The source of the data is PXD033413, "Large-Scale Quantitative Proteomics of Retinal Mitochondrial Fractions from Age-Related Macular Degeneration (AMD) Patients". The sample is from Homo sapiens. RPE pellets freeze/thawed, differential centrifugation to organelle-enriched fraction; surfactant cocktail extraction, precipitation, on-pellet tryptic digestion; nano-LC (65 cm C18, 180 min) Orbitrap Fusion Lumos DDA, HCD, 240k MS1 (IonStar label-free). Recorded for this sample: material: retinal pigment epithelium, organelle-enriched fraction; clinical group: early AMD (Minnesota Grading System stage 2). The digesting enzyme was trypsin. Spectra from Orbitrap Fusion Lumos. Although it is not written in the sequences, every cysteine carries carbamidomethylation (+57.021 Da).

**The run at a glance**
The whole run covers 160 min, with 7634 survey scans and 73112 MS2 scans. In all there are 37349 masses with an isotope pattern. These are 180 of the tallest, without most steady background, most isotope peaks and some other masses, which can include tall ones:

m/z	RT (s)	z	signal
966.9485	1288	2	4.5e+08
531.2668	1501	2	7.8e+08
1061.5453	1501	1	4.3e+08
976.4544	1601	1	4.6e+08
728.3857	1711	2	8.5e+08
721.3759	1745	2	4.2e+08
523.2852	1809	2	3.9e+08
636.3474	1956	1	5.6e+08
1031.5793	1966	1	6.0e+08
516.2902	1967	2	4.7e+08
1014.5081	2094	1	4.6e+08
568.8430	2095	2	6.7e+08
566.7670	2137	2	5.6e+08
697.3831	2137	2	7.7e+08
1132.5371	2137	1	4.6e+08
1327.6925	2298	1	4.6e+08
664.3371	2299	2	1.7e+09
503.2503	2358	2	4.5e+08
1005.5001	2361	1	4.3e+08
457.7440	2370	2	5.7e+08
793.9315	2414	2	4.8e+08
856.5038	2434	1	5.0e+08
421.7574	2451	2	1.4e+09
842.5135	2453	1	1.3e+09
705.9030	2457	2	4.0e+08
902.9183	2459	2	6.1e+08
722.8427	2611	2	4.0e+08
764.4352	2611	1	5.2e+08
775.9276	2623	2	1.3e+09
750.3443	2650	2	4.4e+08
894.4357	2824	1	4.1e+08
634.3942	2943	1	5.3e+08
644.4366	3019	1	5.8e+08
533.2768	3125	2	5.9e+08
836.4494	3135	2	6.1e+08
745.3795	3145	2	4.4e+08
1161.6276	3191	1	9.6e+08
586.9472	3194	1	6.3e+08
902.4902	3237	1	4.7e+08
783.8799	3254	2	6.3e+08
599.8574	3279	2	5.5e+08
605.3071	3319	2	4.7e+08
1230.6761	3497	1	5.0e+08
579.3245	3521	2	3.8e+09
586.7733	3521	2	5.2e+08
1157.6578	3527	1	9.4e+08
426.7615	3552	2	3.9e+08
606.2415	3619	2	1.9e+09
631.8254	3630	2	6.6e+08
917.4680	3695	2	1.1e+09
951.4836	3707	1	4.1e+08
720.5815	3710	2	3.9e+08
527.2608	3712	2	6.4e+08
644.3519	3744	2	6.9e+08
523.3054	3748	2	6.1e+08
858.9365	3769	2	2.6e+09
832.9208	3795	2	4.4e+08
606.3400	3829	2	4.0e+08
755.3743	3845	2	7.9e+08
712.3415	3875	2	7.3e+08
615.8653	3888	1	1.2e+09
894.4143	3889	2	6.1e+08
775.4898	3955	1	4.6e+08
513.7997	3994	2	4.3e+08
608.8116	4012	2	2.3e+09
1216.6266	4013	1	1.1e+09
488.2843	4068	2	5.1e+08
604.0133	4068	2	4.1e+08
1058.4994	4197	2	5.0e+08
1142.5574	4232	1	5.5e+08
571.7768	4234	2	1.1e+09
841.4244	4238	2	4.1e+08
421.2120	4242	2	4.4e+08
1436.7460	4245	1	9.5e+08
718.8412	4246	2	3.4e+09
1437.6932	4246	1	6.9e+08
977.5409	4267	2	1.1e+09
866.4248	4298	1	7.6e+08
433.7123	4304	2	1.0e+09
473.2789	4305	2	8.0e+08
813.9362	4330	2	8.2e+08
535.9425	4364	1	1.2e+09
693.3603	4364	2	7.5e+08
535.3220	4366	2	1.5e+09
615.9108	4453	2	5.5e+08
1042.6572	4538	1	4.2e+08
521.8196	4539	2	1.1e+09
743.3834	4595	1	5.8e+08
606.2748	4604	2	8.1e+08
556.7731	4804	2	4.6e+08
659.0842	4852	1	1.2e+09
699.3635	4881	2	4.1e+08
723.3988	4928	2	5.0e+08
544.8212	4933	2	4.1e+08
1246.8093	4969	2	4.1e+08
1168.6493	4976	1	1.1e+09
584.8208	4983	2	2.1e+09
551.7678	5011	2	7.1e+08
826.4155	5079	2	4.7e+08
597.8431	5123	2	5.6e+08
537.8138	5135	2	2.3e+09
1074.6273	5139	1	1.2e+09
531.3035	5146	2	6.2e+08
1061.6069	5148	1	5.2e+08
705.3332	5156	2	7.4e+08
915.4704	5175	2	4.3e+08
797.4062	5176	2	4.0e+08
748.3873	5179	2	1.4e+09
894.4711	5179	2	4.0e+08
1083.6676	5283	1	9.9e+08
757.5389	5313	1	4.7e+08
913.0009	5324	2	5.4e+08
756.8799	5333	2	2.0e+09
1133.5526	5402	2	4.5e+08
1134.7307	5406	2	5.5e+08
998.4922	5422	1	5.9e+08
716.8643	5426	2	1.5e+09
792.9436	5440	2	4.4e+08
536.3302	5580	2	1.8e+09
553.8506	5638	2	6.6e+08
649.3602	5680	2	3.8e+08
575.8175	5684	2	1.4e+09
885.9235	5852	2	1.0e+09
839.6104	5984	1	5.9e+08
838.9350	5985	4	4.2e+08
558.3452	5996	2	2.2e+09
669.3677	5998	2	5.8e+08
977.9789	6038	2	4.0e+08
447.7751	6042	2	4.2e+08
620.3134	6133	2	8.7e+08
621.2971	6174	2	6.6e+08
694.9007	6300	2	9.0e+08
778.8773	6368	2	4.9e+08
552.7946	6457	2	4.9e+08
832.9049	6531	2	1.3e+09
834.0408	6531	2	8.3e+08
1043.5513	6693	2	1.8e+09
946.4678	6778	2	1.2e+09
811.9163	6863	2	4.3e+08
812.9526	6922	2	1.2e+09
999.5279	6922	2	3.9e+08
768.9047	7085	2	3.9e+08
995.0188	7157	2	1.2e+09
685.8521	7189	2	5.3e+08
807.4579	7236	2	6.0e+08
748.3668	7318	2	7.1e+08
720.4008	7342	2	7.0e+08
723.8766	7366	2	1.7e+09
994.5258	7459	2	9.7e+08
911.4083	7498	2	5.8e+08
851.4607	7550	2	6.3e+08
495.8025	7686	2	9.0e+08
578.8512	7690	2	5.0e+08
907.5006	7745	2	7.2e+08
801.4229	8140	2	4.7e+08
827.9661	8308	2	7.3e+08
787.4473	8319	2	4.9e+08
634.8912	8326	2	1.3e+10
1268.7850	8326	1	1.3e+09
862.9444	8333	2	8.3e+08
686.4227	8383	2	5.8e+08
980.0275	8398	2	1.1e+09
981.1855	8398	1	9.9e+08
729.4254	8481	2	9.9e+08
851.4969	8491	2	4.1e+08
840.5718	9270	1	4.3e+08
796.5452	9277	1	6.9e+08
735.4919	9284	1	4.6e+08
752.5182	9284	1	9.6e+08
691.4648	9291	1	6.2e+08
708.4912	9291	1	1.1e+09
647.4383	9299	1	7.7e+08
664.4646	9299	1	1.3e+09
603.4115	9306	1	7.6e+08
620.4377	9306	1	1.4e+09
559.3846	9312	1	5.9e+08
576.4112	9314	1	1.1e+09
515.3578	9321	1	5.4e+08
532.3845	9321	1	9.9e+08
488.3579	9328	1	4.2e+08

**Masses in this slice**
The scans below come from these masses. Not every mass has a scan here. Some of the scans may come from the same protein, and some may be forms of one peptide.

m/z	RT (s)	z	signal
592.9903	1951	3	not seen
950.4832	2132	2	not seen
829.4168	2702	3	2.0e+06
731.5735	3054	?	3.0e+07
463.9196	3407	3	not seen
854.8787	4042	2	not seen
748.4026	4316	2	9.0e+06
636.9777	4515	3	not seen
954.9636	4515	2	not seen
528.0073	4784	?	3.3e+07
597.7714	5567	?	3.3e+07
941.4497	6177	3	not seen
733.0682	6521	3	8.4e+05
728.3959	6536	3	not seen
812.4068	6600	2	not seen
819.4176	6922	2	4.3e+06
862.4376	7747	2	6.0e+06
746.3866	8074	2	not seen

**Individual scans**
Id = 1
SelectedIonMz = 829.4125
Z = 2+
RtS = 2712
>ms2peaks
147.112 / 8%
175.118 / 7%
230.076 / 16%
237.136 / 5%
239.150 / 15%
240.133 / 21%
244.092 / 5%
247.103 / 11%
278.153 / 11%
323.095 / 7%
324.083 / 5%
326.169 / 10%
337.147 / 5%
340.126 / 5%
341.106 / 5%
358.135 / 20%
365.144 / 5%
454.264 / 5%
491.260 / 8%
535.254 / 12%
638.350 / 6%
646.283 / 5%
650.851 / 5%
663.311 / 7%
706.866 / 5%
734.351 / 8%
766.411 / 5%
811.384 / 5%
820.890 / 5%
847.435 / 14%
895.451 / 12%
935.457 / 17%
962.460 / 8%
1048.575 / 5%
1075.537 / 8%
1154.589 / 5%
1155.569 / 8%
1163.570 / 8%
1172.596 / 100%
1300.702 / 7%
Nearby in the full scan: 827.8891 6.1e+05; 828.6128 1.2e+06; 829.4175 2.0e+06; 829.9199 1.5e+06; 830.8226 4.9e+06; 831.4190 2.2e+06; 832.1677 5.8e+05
Rank 1: NDQKPLDLAQGAEMK (99%)
From: Oxysterol-binding protein-related protein 1 (OSBPL1A, Q9BXW6)
Fragment annotation: 147.11 (y1), 278.15 (y2), 535.25 (y5), 663.31 (y6), 734.35 (y7), 847.44 (y8), 962.46 (y9), 1075.54 (y10), 1172.60 (y11), 1300.70 (y12), 650.85 (y12++), 230.08 (b2), 358.14 (b3), 811.38 (b7), 646.28 (y6-NH3), 1154.59 (y11-H2O), 1155.57 (y11-NH3), 340.13 (b3-H2O), 341.11 (b3-NH3), 1163.57 (b11-NH3), 820.89 (p-NH3++), 244.09 (internal DQ), 326.17 (internal PLD), 454.26 (internal KPLD), 638.35 (internal PLDLAQ)

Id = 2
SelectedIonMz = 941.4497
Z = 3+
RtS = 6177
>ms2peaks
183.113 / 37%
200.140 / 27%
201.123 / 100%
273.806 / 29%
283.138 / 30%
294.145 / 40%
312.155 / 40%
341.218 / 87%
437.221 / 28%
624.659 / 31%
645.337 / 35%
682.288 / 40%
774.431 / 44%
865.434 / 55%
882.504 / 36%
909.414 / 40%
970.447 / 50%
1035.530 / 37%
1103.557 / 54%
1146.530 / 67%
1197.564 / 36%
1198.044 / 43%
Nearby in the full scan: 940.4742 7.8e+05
Rank 1: EVTVTPNAAWGGEGSLGCGIGYGYLHR with an M+1 precursor (20%) or GEIKVNIQFMRNNMTASM(ox)FDLSMK with an M+1 precursor (10%) or GEIKVNIQFMRNNMTASMFDLSM(ox)K with an M+1 precursor (10%)
Fragment annotation, assuming the first: 645.34 (y5), 865.43 (y7), 1035.53 (y9), 1146.53 (y22++), 312.16 (b3-H2O), 201.12 (a2), 283.14 (internal PNA)

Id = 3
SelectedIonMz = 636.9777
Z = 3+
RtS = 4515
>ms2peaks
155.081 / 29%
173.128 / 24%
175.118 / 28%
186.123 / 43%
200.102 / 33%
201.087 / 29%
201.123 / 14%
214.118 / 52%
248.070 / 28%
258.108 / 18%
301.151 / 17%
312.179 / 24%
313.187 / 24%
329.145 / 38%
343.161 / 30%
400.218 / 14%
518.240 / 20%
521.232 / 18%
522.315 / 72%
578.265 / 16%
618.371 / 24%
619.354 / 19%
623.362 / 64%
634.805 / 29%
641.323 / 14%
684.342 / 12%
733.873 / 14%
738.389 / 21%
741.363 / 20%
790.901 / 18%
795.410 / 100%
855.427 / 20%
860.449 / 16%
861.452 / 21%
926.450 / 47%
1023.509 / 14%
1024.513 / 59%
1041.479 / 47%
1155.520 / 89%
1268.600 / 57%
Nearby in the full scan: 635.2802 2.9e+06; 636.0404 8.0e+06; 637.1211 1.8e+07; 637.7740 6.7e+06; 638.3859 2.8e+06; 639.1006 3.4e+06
Rank 1: AGAEVNVLNDMGDTPLHR (99%)
From: Oxysterol-binding protein-related protein 1 (OSBPL1A, Q9BXW6)
Fragment annotation: 175.12 (y1), 312.18 (y2), 522.32 (y4), 623.36 (y5), 738.39 (y6), 795.41 (y7), 926.45 (y8), 1041.48 (y9), 1155.52 (y10), 578.27 (y10++), 1268.60 (y11), 634.81 (y11++), 684.34 (y12++), 741.36 (y13++), 790.90 (y14++), 855.43 (y15++), 200.10 (b3), 329.15 (b4), 641.32 (b7), 301.15 (a4), 186.12 (internal VN-CO), 201.09 (internal AE), 214.12 (internal VN), 258.11 (internal GAE), 313.19 (internal VNV), 343.16 (internal EVN)

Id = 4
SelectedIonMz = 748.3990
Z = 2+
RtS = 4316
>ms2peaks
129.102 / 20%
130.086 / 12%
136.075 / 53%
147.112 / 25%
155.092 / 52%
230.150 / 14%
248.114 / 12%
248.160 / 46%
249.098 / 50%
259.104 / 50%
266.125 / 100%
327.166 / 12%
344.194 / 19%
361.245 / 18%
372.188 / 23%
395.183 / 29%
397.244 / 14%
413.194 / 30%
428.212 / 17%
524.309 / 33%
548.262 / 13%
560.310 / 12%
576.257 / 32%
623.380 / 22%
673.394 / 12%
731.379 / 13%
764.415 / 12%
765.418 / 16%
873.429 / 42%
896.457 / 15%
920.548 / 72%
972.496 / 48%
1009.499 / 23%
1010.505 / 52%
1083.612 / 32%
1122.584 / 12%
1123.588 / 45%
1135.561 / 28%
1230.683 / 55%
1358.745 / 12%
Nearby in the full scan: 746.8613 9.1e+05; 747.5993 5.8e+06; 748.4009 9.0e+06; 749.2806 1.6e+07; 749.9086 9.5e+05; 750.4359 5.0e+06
Rank 1: HQFYPTVVYLTK (99%)
From: E3 ubiquitin-protein ligase synoviolin (SYVN1, Q86TM6)
Fragment annotation: 147.11 (y1), 248.16 (y2), 361.25 (y3), 524.31 (y4), 623.38 (y5), 920.55 (y8), 1083.61 (y9), 1230.68 (y10), 1358.75 (y11), 266.13 (b2), 413.19 (b3), 576.26 (b4), 873.43 (b7), 972.50 (b8), 1135.56 (b9), 129.10 (y1-H2O), 130.09 (y1-NH3), 230.15 (y2-H2O), 248.11 (b2-H2O), 249.10 (b2-NH3), 395.18 (b3-H2O), 428.21 (b7-H2O++), 548.26 (a4), 397.24 (internal PTVV), 560.31 (internal PTVVY), 673.39 (internal PTVVYL), 136.08 (imm Y)
Probably co-isolated: SGNIINMSSVASSVK, charge 2, m/z 747.38; its peaks: 259.10 (b3), 372.19 (b4), 764.42 (y8), 1009.50 (y10), 1122.58 (y11)

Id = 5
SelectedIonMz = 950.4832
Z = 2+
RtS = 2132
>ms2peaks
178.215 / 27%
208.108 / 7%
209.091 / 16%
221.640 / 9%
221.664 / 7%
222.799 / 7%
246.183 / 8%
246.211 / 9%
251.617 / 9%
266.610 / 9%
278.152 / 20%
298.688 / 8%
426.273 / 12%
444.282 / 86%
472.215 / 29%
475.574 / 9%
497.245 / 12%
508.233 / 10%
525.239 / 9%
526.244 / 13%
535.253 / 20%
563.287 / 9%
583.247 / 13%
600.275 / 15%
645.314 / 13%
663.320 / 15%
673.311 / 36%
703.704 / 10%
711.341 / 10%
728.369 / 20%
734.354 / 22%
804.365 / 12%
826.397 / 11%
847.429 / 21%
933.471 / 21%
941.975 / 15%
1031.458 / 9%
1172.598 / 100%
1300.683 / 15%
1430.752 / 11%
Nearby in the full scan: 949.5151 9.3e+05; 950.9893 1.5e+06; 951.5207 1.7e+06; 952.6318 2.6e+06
Compared with scan 1, this peptide measures about 242.14 Da heavier. Recurring here: that scan's y2, y5, y6, y7, y8, y11 and y12. Moved by the same mass: scan 1's b2 to 472.22 (b4 here), b3 to 600.28 (b5 here).
Rank 1: NKNDQKPLDLAQGAEMK (99%)
From: Oxysterol-binding protein-related protein 1 (OSBPL1A, Q9BXW6)
Fragment annotation: 278.15 (y2), 535.25 (y5), 663.32 (y6), 734.35 (y7), 847.43 (y8), 1172.60 (y11), 1300.68 (y12), 472.22 (b4), 600.28 (b5), 728.37 (b6), 645.31 (y6-H2O), 583.25 (b5-NH3), 711.34 (b6-NH3), 941.98 (p-NH3++)

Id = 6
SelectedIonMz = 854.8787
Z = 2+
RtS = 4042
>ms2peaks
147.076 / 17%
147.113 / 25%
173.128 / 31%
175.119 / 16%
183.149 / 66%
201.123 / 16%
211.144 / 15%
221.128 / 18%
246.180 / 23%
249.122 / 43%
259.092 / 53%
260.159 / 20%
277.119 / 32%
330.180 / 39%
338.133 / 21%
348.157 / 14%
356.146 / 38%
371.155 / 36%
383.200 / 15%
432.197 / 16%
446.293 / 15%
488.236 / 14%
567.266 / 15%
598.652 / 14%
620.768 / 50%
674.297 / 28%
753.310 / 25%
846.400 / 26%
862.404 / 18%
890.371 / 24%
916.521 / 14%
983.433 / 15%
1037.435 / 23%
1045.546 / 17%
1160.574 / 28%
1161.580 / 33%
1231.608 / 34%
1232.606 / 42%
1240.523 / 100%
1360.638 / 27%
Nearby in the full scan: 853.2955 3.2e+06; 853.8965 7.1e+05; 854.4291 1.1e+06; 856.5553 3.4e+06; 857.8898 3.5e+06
Rank 1: EEPIPCTAHWHFGQ (90%)
From: Ribosyldihydronicotinamide dehydrogenase [quinone] (NQO2, P16083)
Fragment annotation: 147.08 (y1), 674.30 (y5), 983.43 (y8), 1240.52 (y10), 620.77 (y10++), 259.09 (b2), 356.15 (b3), 338.13 (b3-H2O), 753.31 (internal PCTAHW)

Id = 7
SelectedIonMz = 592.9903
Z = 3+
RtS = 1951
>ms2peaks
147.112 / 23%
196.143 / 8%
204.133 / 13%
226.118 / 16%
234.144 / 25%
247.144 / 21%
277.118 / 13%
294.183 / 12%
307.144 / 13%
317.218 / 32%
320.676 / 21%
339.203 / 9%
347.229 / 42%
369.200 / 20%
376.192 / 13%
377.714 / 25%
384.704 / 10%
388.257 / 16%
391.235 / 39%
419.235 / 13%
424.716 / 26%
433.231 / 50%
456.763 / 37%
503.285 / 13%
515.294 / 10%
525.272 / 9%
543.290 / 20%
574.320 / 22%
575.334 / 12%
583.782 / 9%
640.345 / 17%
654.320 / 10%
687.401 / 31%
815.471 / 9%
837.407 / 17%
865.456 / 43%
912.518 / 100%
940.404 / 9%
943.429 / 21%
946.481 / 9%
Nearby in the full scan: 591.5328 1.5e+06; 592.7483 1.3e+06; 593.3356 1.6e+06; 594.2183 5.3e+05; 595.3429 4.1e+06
Rank 1: RKEEPPQPQLAN(deam)GALK (98%)
From: GEL complex subunit OPTI (RAB5IF, Q9BUV8)
Fragment annotation: 147.11 (y1), 388.26 (y4), 503.29 (y5), 574.32 (y6), 687.40 (y7), 815.47 (y8), 912.52 (y9), 456.76 (y9++), 543.29 (b4), 640.35 (b5), 320.68 (b5++), 369.20 (b6++), 865.46 (b7), 433.23 (b7++), 525.27 (b4-H2O), 424.72 (b7-NH3++), 515.29 (a4), 226.12 (internal PQ), 339.20 (internal PQL)

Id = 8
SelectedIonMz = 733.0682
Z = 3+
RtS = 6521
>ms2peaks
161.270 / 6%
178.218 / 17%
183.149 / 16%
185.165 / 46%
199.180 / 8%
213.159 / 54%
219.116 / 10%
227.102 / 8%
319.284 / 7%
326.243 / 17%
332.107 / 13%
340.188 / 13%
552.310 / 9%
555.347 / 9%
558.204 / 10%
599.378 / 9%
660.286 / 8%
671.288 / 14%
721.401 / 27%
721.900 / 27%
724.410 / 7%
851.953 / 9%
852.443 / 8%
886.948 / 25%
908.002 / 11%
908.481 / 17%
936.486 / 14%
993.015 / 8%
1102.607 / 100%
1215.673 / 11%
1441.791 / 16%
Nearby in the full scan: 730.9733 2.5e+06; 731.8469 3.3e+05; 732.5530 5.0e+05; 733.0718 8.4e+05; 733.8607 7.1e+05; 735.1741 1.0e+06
Rank 1: unidentified

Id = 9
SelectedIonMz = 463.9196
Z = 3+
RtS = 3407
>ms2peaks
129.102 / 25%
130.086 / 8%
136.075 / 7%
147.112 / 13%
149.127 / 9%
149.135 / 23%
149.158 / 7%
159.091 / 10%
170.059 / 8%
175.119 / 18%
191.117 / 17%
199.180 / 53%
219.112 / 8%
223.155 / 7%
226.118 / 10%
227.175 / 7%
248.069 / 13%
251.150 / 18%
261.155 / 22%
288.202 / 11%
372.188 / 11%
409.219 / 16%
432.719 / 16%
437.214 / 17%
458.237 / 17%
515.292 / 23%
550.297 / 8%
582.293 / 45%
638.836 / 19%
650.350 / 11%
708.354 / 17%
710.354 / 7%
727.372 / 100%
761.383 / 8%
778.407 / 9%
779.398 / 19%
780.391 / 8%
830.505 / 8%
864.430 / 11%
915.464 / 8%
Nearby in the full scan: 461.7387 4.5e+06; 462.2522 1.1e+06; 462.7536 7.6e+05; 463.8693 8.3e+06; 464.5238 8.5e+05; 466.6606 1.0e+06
Rank 1: IIGELHPDDRPK (99%)
From: Cytochrome b5 (CYB5A, P00167)
Fragment annotation: 147.11 (y1), 515.29 (y4), 727.37 (y6), 864.43 (y7), 432.72 (y7++), 582.29 (y10++), 638.84 (y11++), 227.18 (b2), 129.10 (y1-H2O), 130.09 (y1-NH3), 199.18 (a2), 223.16 (internal LH-CO), 251.15 (internal LH), 437.21 (internal GELH)

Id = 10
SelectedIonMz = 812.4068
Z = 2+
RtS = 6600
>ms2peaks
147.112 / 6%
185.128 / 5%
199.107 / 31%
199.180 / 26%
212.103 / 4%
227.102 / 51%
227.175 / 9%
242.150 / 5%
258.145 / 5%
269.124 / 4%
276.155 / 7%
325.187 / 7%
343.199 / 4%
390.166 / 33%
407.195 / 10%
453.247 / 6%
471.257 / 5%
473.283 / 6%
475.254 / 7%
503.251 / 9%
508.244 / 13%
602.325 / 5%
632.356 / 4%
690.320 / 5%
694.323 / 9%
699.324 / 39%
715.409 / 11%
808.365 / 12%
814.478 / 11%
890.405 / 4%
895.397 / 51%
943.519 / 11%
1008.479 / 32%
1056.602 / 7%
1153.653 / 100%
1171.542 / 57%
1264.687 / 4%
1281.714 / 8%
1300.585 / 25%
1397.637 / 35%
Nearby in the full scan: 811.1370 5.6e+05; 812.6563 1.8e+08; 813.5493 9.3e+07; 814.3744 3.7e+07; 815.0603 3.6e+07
Rank 1: ILPEYLSNWTMEK (99%)
From: Apoptosis-inducing factor 1, mitochondrial (AIFM1, O95831)
Fragment annotation: 147.11 (y1), 276.16 (y2), 407.20 (y3), 508.24 (y4), 694.32 (y5), 808.37 (y6), 895.40 (y7), 1008.48 (y8), 1171.54 (y9), 1300.59 (y10), 1397.64 (y11), 699.32 (y11++), 227.18 (b2), 258.15 (y2-H2O), 390.17 (y3-NH3), 690.32 (y11-H2O++), 199.18 (a2), 199.11 (internal PE-CO), 227.10 (internal PE), 503.25 (internal LPEY)

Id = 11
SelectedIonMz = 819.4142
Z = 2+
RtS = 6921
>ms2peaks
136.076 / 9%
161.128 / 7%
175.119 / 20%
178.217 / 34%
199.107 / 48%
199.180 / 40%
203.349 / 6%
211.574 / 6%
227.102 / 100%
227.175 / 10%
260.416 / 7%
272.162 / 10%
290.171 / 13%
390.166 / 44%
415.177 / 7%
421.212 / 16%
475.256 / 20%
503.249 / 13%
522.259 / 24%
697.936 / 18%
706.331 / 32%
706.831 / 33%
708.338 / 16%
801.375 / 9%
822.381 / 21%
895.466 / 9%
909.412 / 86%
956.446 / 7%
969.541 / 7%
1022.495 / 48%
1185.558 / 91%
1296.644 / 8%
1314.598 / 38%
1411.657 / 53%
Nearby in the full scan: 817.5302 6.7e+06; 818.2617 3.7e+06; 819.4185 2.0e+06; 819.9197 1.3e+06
Relative to scan 10, the neutral mass is about 14.01 Da heavier. The peaks in common include scan 10's b2. Moved by the same mass: that scan's y2 to 290.17, y3 to 421.21, y4 to 522.26, y5 to 708.34, y6 to 822.38.
Rank 1: ILPEYLSNWTME(me)K (70%) or ILPEYLSNWTMEK(me) (20%)
From: Apoptosis-inducing factor 1, mitochondrial (AIFM1, O95831)
Fragment annotation, assuming the first: 290.17 (y2), 421.21 (y3), 522.26 (y4), 708.34 (y5), 822.38 (y6), 909.41 (y7), 1022.50 (y8), 1185.56 (y9), 1314.60 (y10), 1411.66 (y11), 706.33 (y11++), 227.18 (b2), 272.16 (y2-H2O), 199.18 (a2), 199.11 (internal PE-CO), 227.10 (internal PE), 390.17 (internal PEY), 503.25 (internal LPEY), 136.08 (imm Y), 706.83 (y11++ 13C)

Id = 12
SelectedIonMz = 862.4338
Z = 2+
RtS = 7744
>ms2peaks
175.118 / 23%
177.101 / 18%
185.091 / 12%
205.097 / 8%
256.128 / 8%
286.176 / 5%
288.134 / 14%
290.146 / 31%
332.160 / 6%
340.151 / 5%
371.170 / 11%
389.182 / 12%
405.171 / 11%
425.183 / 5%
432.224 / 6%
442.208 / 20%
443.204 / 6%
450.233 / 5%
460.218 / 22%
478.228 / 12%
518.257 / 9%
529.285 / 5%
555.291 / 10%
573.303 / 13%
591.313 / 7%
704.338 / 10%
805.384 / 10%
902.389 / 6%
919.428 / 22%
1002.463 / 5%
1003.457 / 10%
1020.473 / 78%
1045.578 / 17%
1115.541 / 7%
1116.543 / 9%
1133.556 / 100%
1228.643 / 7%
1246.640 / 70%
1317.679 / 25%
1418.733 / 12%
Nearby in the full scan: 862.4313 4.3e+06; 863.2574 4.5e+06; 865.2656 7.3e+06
Rank 1: GFTTAILTNTWLDDR (99%)
From: Bifunctional epoxide hydrolase 2 (EPHX2, P34913)
Fragment annotation: 175.12 (y1), 290.15 (y2), 405.17 (y3), 518.26 (y4), 704.34 (y5), 805.38 (y6), 919.43 (y7), 460.22 (y7++), 1020.47 (y8), 1133.56 (y9), 1246.64 (y10), 1317.68 (y11), 1418.73 (y12), 205.10 (b2), 478.23 (b5), 591.31 (b6), 1002.46 (y8-H2O), 1115.54 (y9-H2O), 288.13 (b3-H2O), 389.18 (b4-H2O), 573.30 (b6-H2O), 177.10 (a2), 450.23 (a5), 286.18 (internal TAI), 1116.54 (y9-H2O 13C)

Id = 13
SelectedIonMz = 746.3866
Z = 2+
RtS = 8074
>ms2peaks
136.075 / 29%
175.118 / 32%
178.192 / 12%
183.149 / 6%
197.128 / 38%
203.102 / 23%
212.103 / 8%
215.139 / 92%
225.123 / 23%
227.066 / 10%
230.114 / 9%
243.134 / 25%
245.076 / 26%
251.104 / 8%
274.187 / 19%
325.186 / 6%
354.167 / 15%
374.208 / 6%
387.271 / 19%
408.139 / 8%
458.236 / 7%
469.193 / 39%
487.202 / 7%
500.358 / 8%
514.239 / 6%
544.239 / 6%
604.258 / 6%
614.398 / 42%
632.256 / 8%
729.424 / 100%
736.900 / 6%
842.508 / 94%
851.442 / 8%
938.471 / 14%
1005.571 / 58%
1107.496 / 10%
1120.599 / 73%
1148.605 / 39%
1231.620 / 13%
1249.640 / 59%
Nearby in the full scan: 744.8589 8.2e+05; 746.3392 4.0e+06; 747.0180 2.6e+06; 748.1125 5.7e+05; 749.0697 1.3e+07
Rank 1: ELEDYIDNLLVR (99%)
From: Rab11 family-interacting protein 2 (RAB11FIP2, Q7L804) (or a close relative)
Fragment annotation: 175.12 (y1), 274.19 (y2), 387.27 (y3), 500.36 (y4), 614.40 (y5), 729.42 (y6), 842.51 (y7), 1005.57 (y8), 1120.60 (y9), 1249.64 (y10), 243.13 (b2), 487.20 (b4), 1231.62 (y10-H2O), 225.12 (b2-H2O), 354.17 (b3-H2O), 469.19 (b4-H2O), 632.26 (b5-H2O), 215.14 (a2), 227.07 (internal ED-H2O), 245.08 (internal ED), 408.14 (internal EDY), 136.08 (imm Y)

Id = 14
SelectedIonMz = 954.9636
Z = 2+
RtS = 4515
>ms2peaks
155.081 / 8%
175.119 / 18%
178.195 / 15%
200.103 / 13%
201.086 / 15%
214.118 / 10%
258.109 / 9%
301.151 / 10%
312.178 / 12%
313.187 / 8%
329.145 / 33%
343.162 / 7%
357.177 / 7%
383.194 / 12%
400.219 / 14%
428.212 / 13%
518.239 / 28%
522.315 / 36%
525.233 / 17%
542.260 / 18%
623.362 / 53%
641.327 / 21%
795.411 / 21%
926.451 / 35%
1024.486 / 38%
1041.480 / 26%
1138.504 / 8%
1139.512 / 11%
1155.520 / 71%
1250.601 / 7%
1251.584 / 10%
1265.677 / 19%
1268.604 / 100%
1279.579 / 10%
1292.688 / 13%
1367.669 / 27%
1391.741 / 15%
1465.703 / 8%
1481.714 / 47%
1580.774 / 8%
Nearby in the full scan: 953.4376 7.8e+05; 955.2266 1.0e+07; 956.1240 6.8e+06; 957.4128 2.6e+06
The same neutral mass as scan 3, at another charge and at about the same time. Shared peaks include scan 3's y2, y4, y5, y7, y8, y9, y10 and y11.
Rank 1: AGAEVNVLNDMGDTPLHR (99%)
From: Oxysterol-binding protein-related protein 1 (OSBPL1A, Q9BXW6)
Fragment annotation: 175.12 (y1), 312.18 (y2), 522.32 (y4), 623.36 (y5), 795.41 (y7), 926.45 (y8), 1041.48 (y9), 1155.52 (y10), 1268.60 (y11), 1367.67 (y12), 1481.71 (y13), 1580.77 (y14), 200.10 (b3), 329.15 (b4), 428.21 (b5), 542.26 (b6), 641.33 (b7), 1138.50 (y10-NH3), 1250.60 (y11-H2O), 1251.58 (y11-NH3), 525.23 (b6-NH3), 301.15 (a4), 400.22 (a5), 201.09 (internal AE), 214.12 (internal VN), 258.11 (internal GAE), 313.19 (internal VNV), 343.16 (internal EVN), 357.18 (internal GAEV), 1139.51 (y10-NH3 13C)

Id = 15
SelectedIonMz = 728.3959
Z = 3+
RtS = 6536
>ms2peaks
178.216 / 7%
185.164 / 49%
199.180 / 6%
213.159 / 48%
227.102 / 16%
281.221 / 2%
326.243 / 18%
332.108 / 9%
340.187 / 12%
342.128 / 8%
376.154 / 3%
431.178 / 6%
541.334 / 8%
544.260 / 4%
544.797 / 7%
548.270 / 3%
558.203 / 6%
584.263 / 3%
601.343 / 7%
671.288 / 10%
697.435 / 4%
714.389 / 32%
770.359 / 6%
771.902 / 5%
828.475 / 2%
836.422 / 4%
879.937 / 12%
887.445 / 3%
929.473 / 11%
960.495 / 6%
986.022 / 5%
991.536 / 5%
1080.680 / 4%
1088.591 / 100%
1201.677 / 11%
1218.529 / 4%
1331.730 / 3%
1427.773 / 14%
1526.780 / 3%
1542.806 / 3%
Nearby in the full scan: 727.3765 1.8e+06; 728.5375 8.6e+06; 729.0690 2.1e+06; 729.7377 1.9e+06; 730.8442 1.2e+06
Rank 1: VLIVSEDPELPYMRPPLSK (99%)
From: Apoptosis-inducing factor 1, mitochondrial (AIFM1, O95831)
Fragment annotation: 541.33 (y5), 697.44 (y6), 828.48 (y7), 991.54 (y8), 1088.59 (y9), 544.80 (y9++), 1201.68 (y10), 601.34 (y10++), 1427.77 (y12), 714.39 (y12++), 1542.81 (y13), 771.90 (y13++), 836.42 (y14++), 879.94 (y15++), 929.47 (y16++), 986.02 (y17++), 213.16 (b2), 326.24 (b3), 185.16 (a2), 227.10 (internal PE), 332.11 (internal SED), 340.19 (internal PEL), 342.13 (internal EDP), 431.18 (internal VSED)

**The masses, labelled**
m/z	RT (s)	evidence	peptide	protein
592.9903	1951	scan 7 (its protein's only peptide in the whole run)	RKEEPPQPQLAN(deam)GALK	RAB5IF (rests on one peptide)
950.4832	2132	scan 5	NKNDQKPLDLAQGAEMK	OSBPL1A
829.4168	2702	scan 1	NDQKPLDLAQGAEMK	OSBPL1A
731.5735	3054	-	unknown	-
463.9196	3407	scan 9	IIGELHPDDRPK	CYB5A
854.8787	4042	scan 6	EEPIPCTAHWHFGQ	NQO2
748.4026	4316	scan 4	HQFYPTVVYLTK	SYVN1
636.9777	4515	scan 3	AGAEVNVLNDMGDTPLHR	OSBPL1A
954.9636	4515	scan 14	AGAEVNVLNDMGDTPLHR	OSBPL1A
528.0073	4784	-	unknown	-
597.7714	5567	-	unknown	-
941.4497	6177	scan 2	EVTVTPNAAWGGEGSLGCGIGYGYLHR with an M+1 precursor (only a guess)	-
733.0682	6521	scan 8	unknown	-
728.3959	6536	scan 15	VLIVSEDPELPYMRPPLSK	AIFM1
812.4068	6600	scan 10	ILPEYLSNWTMEK	AIFM1
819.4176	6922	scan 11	ILPEYLSNWTME(me)K (site uncertain)	AIFM1
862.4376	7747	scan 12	GFTTAILTNTWLDDR	EPHX2
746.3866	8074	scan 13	ELEDYIDNLLVR	RAB11FIP2 (or a close relative)

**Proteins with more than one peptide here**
- Scans 1, 3, 5 and 14: 3 peptides of Oxysterol-binding protein-related protein 1 (OSBPL1A, Q9BXW6). These scans cover residues 70-87 and 206-222 of its 950 residues.
- Scans 10, 11 and 15: 2 peptides of Apoptosis-inducing factor 1, mitochondrial (AIFM1, O95831). These scans cover residues 159-177 and 343-355 of its 613 residues.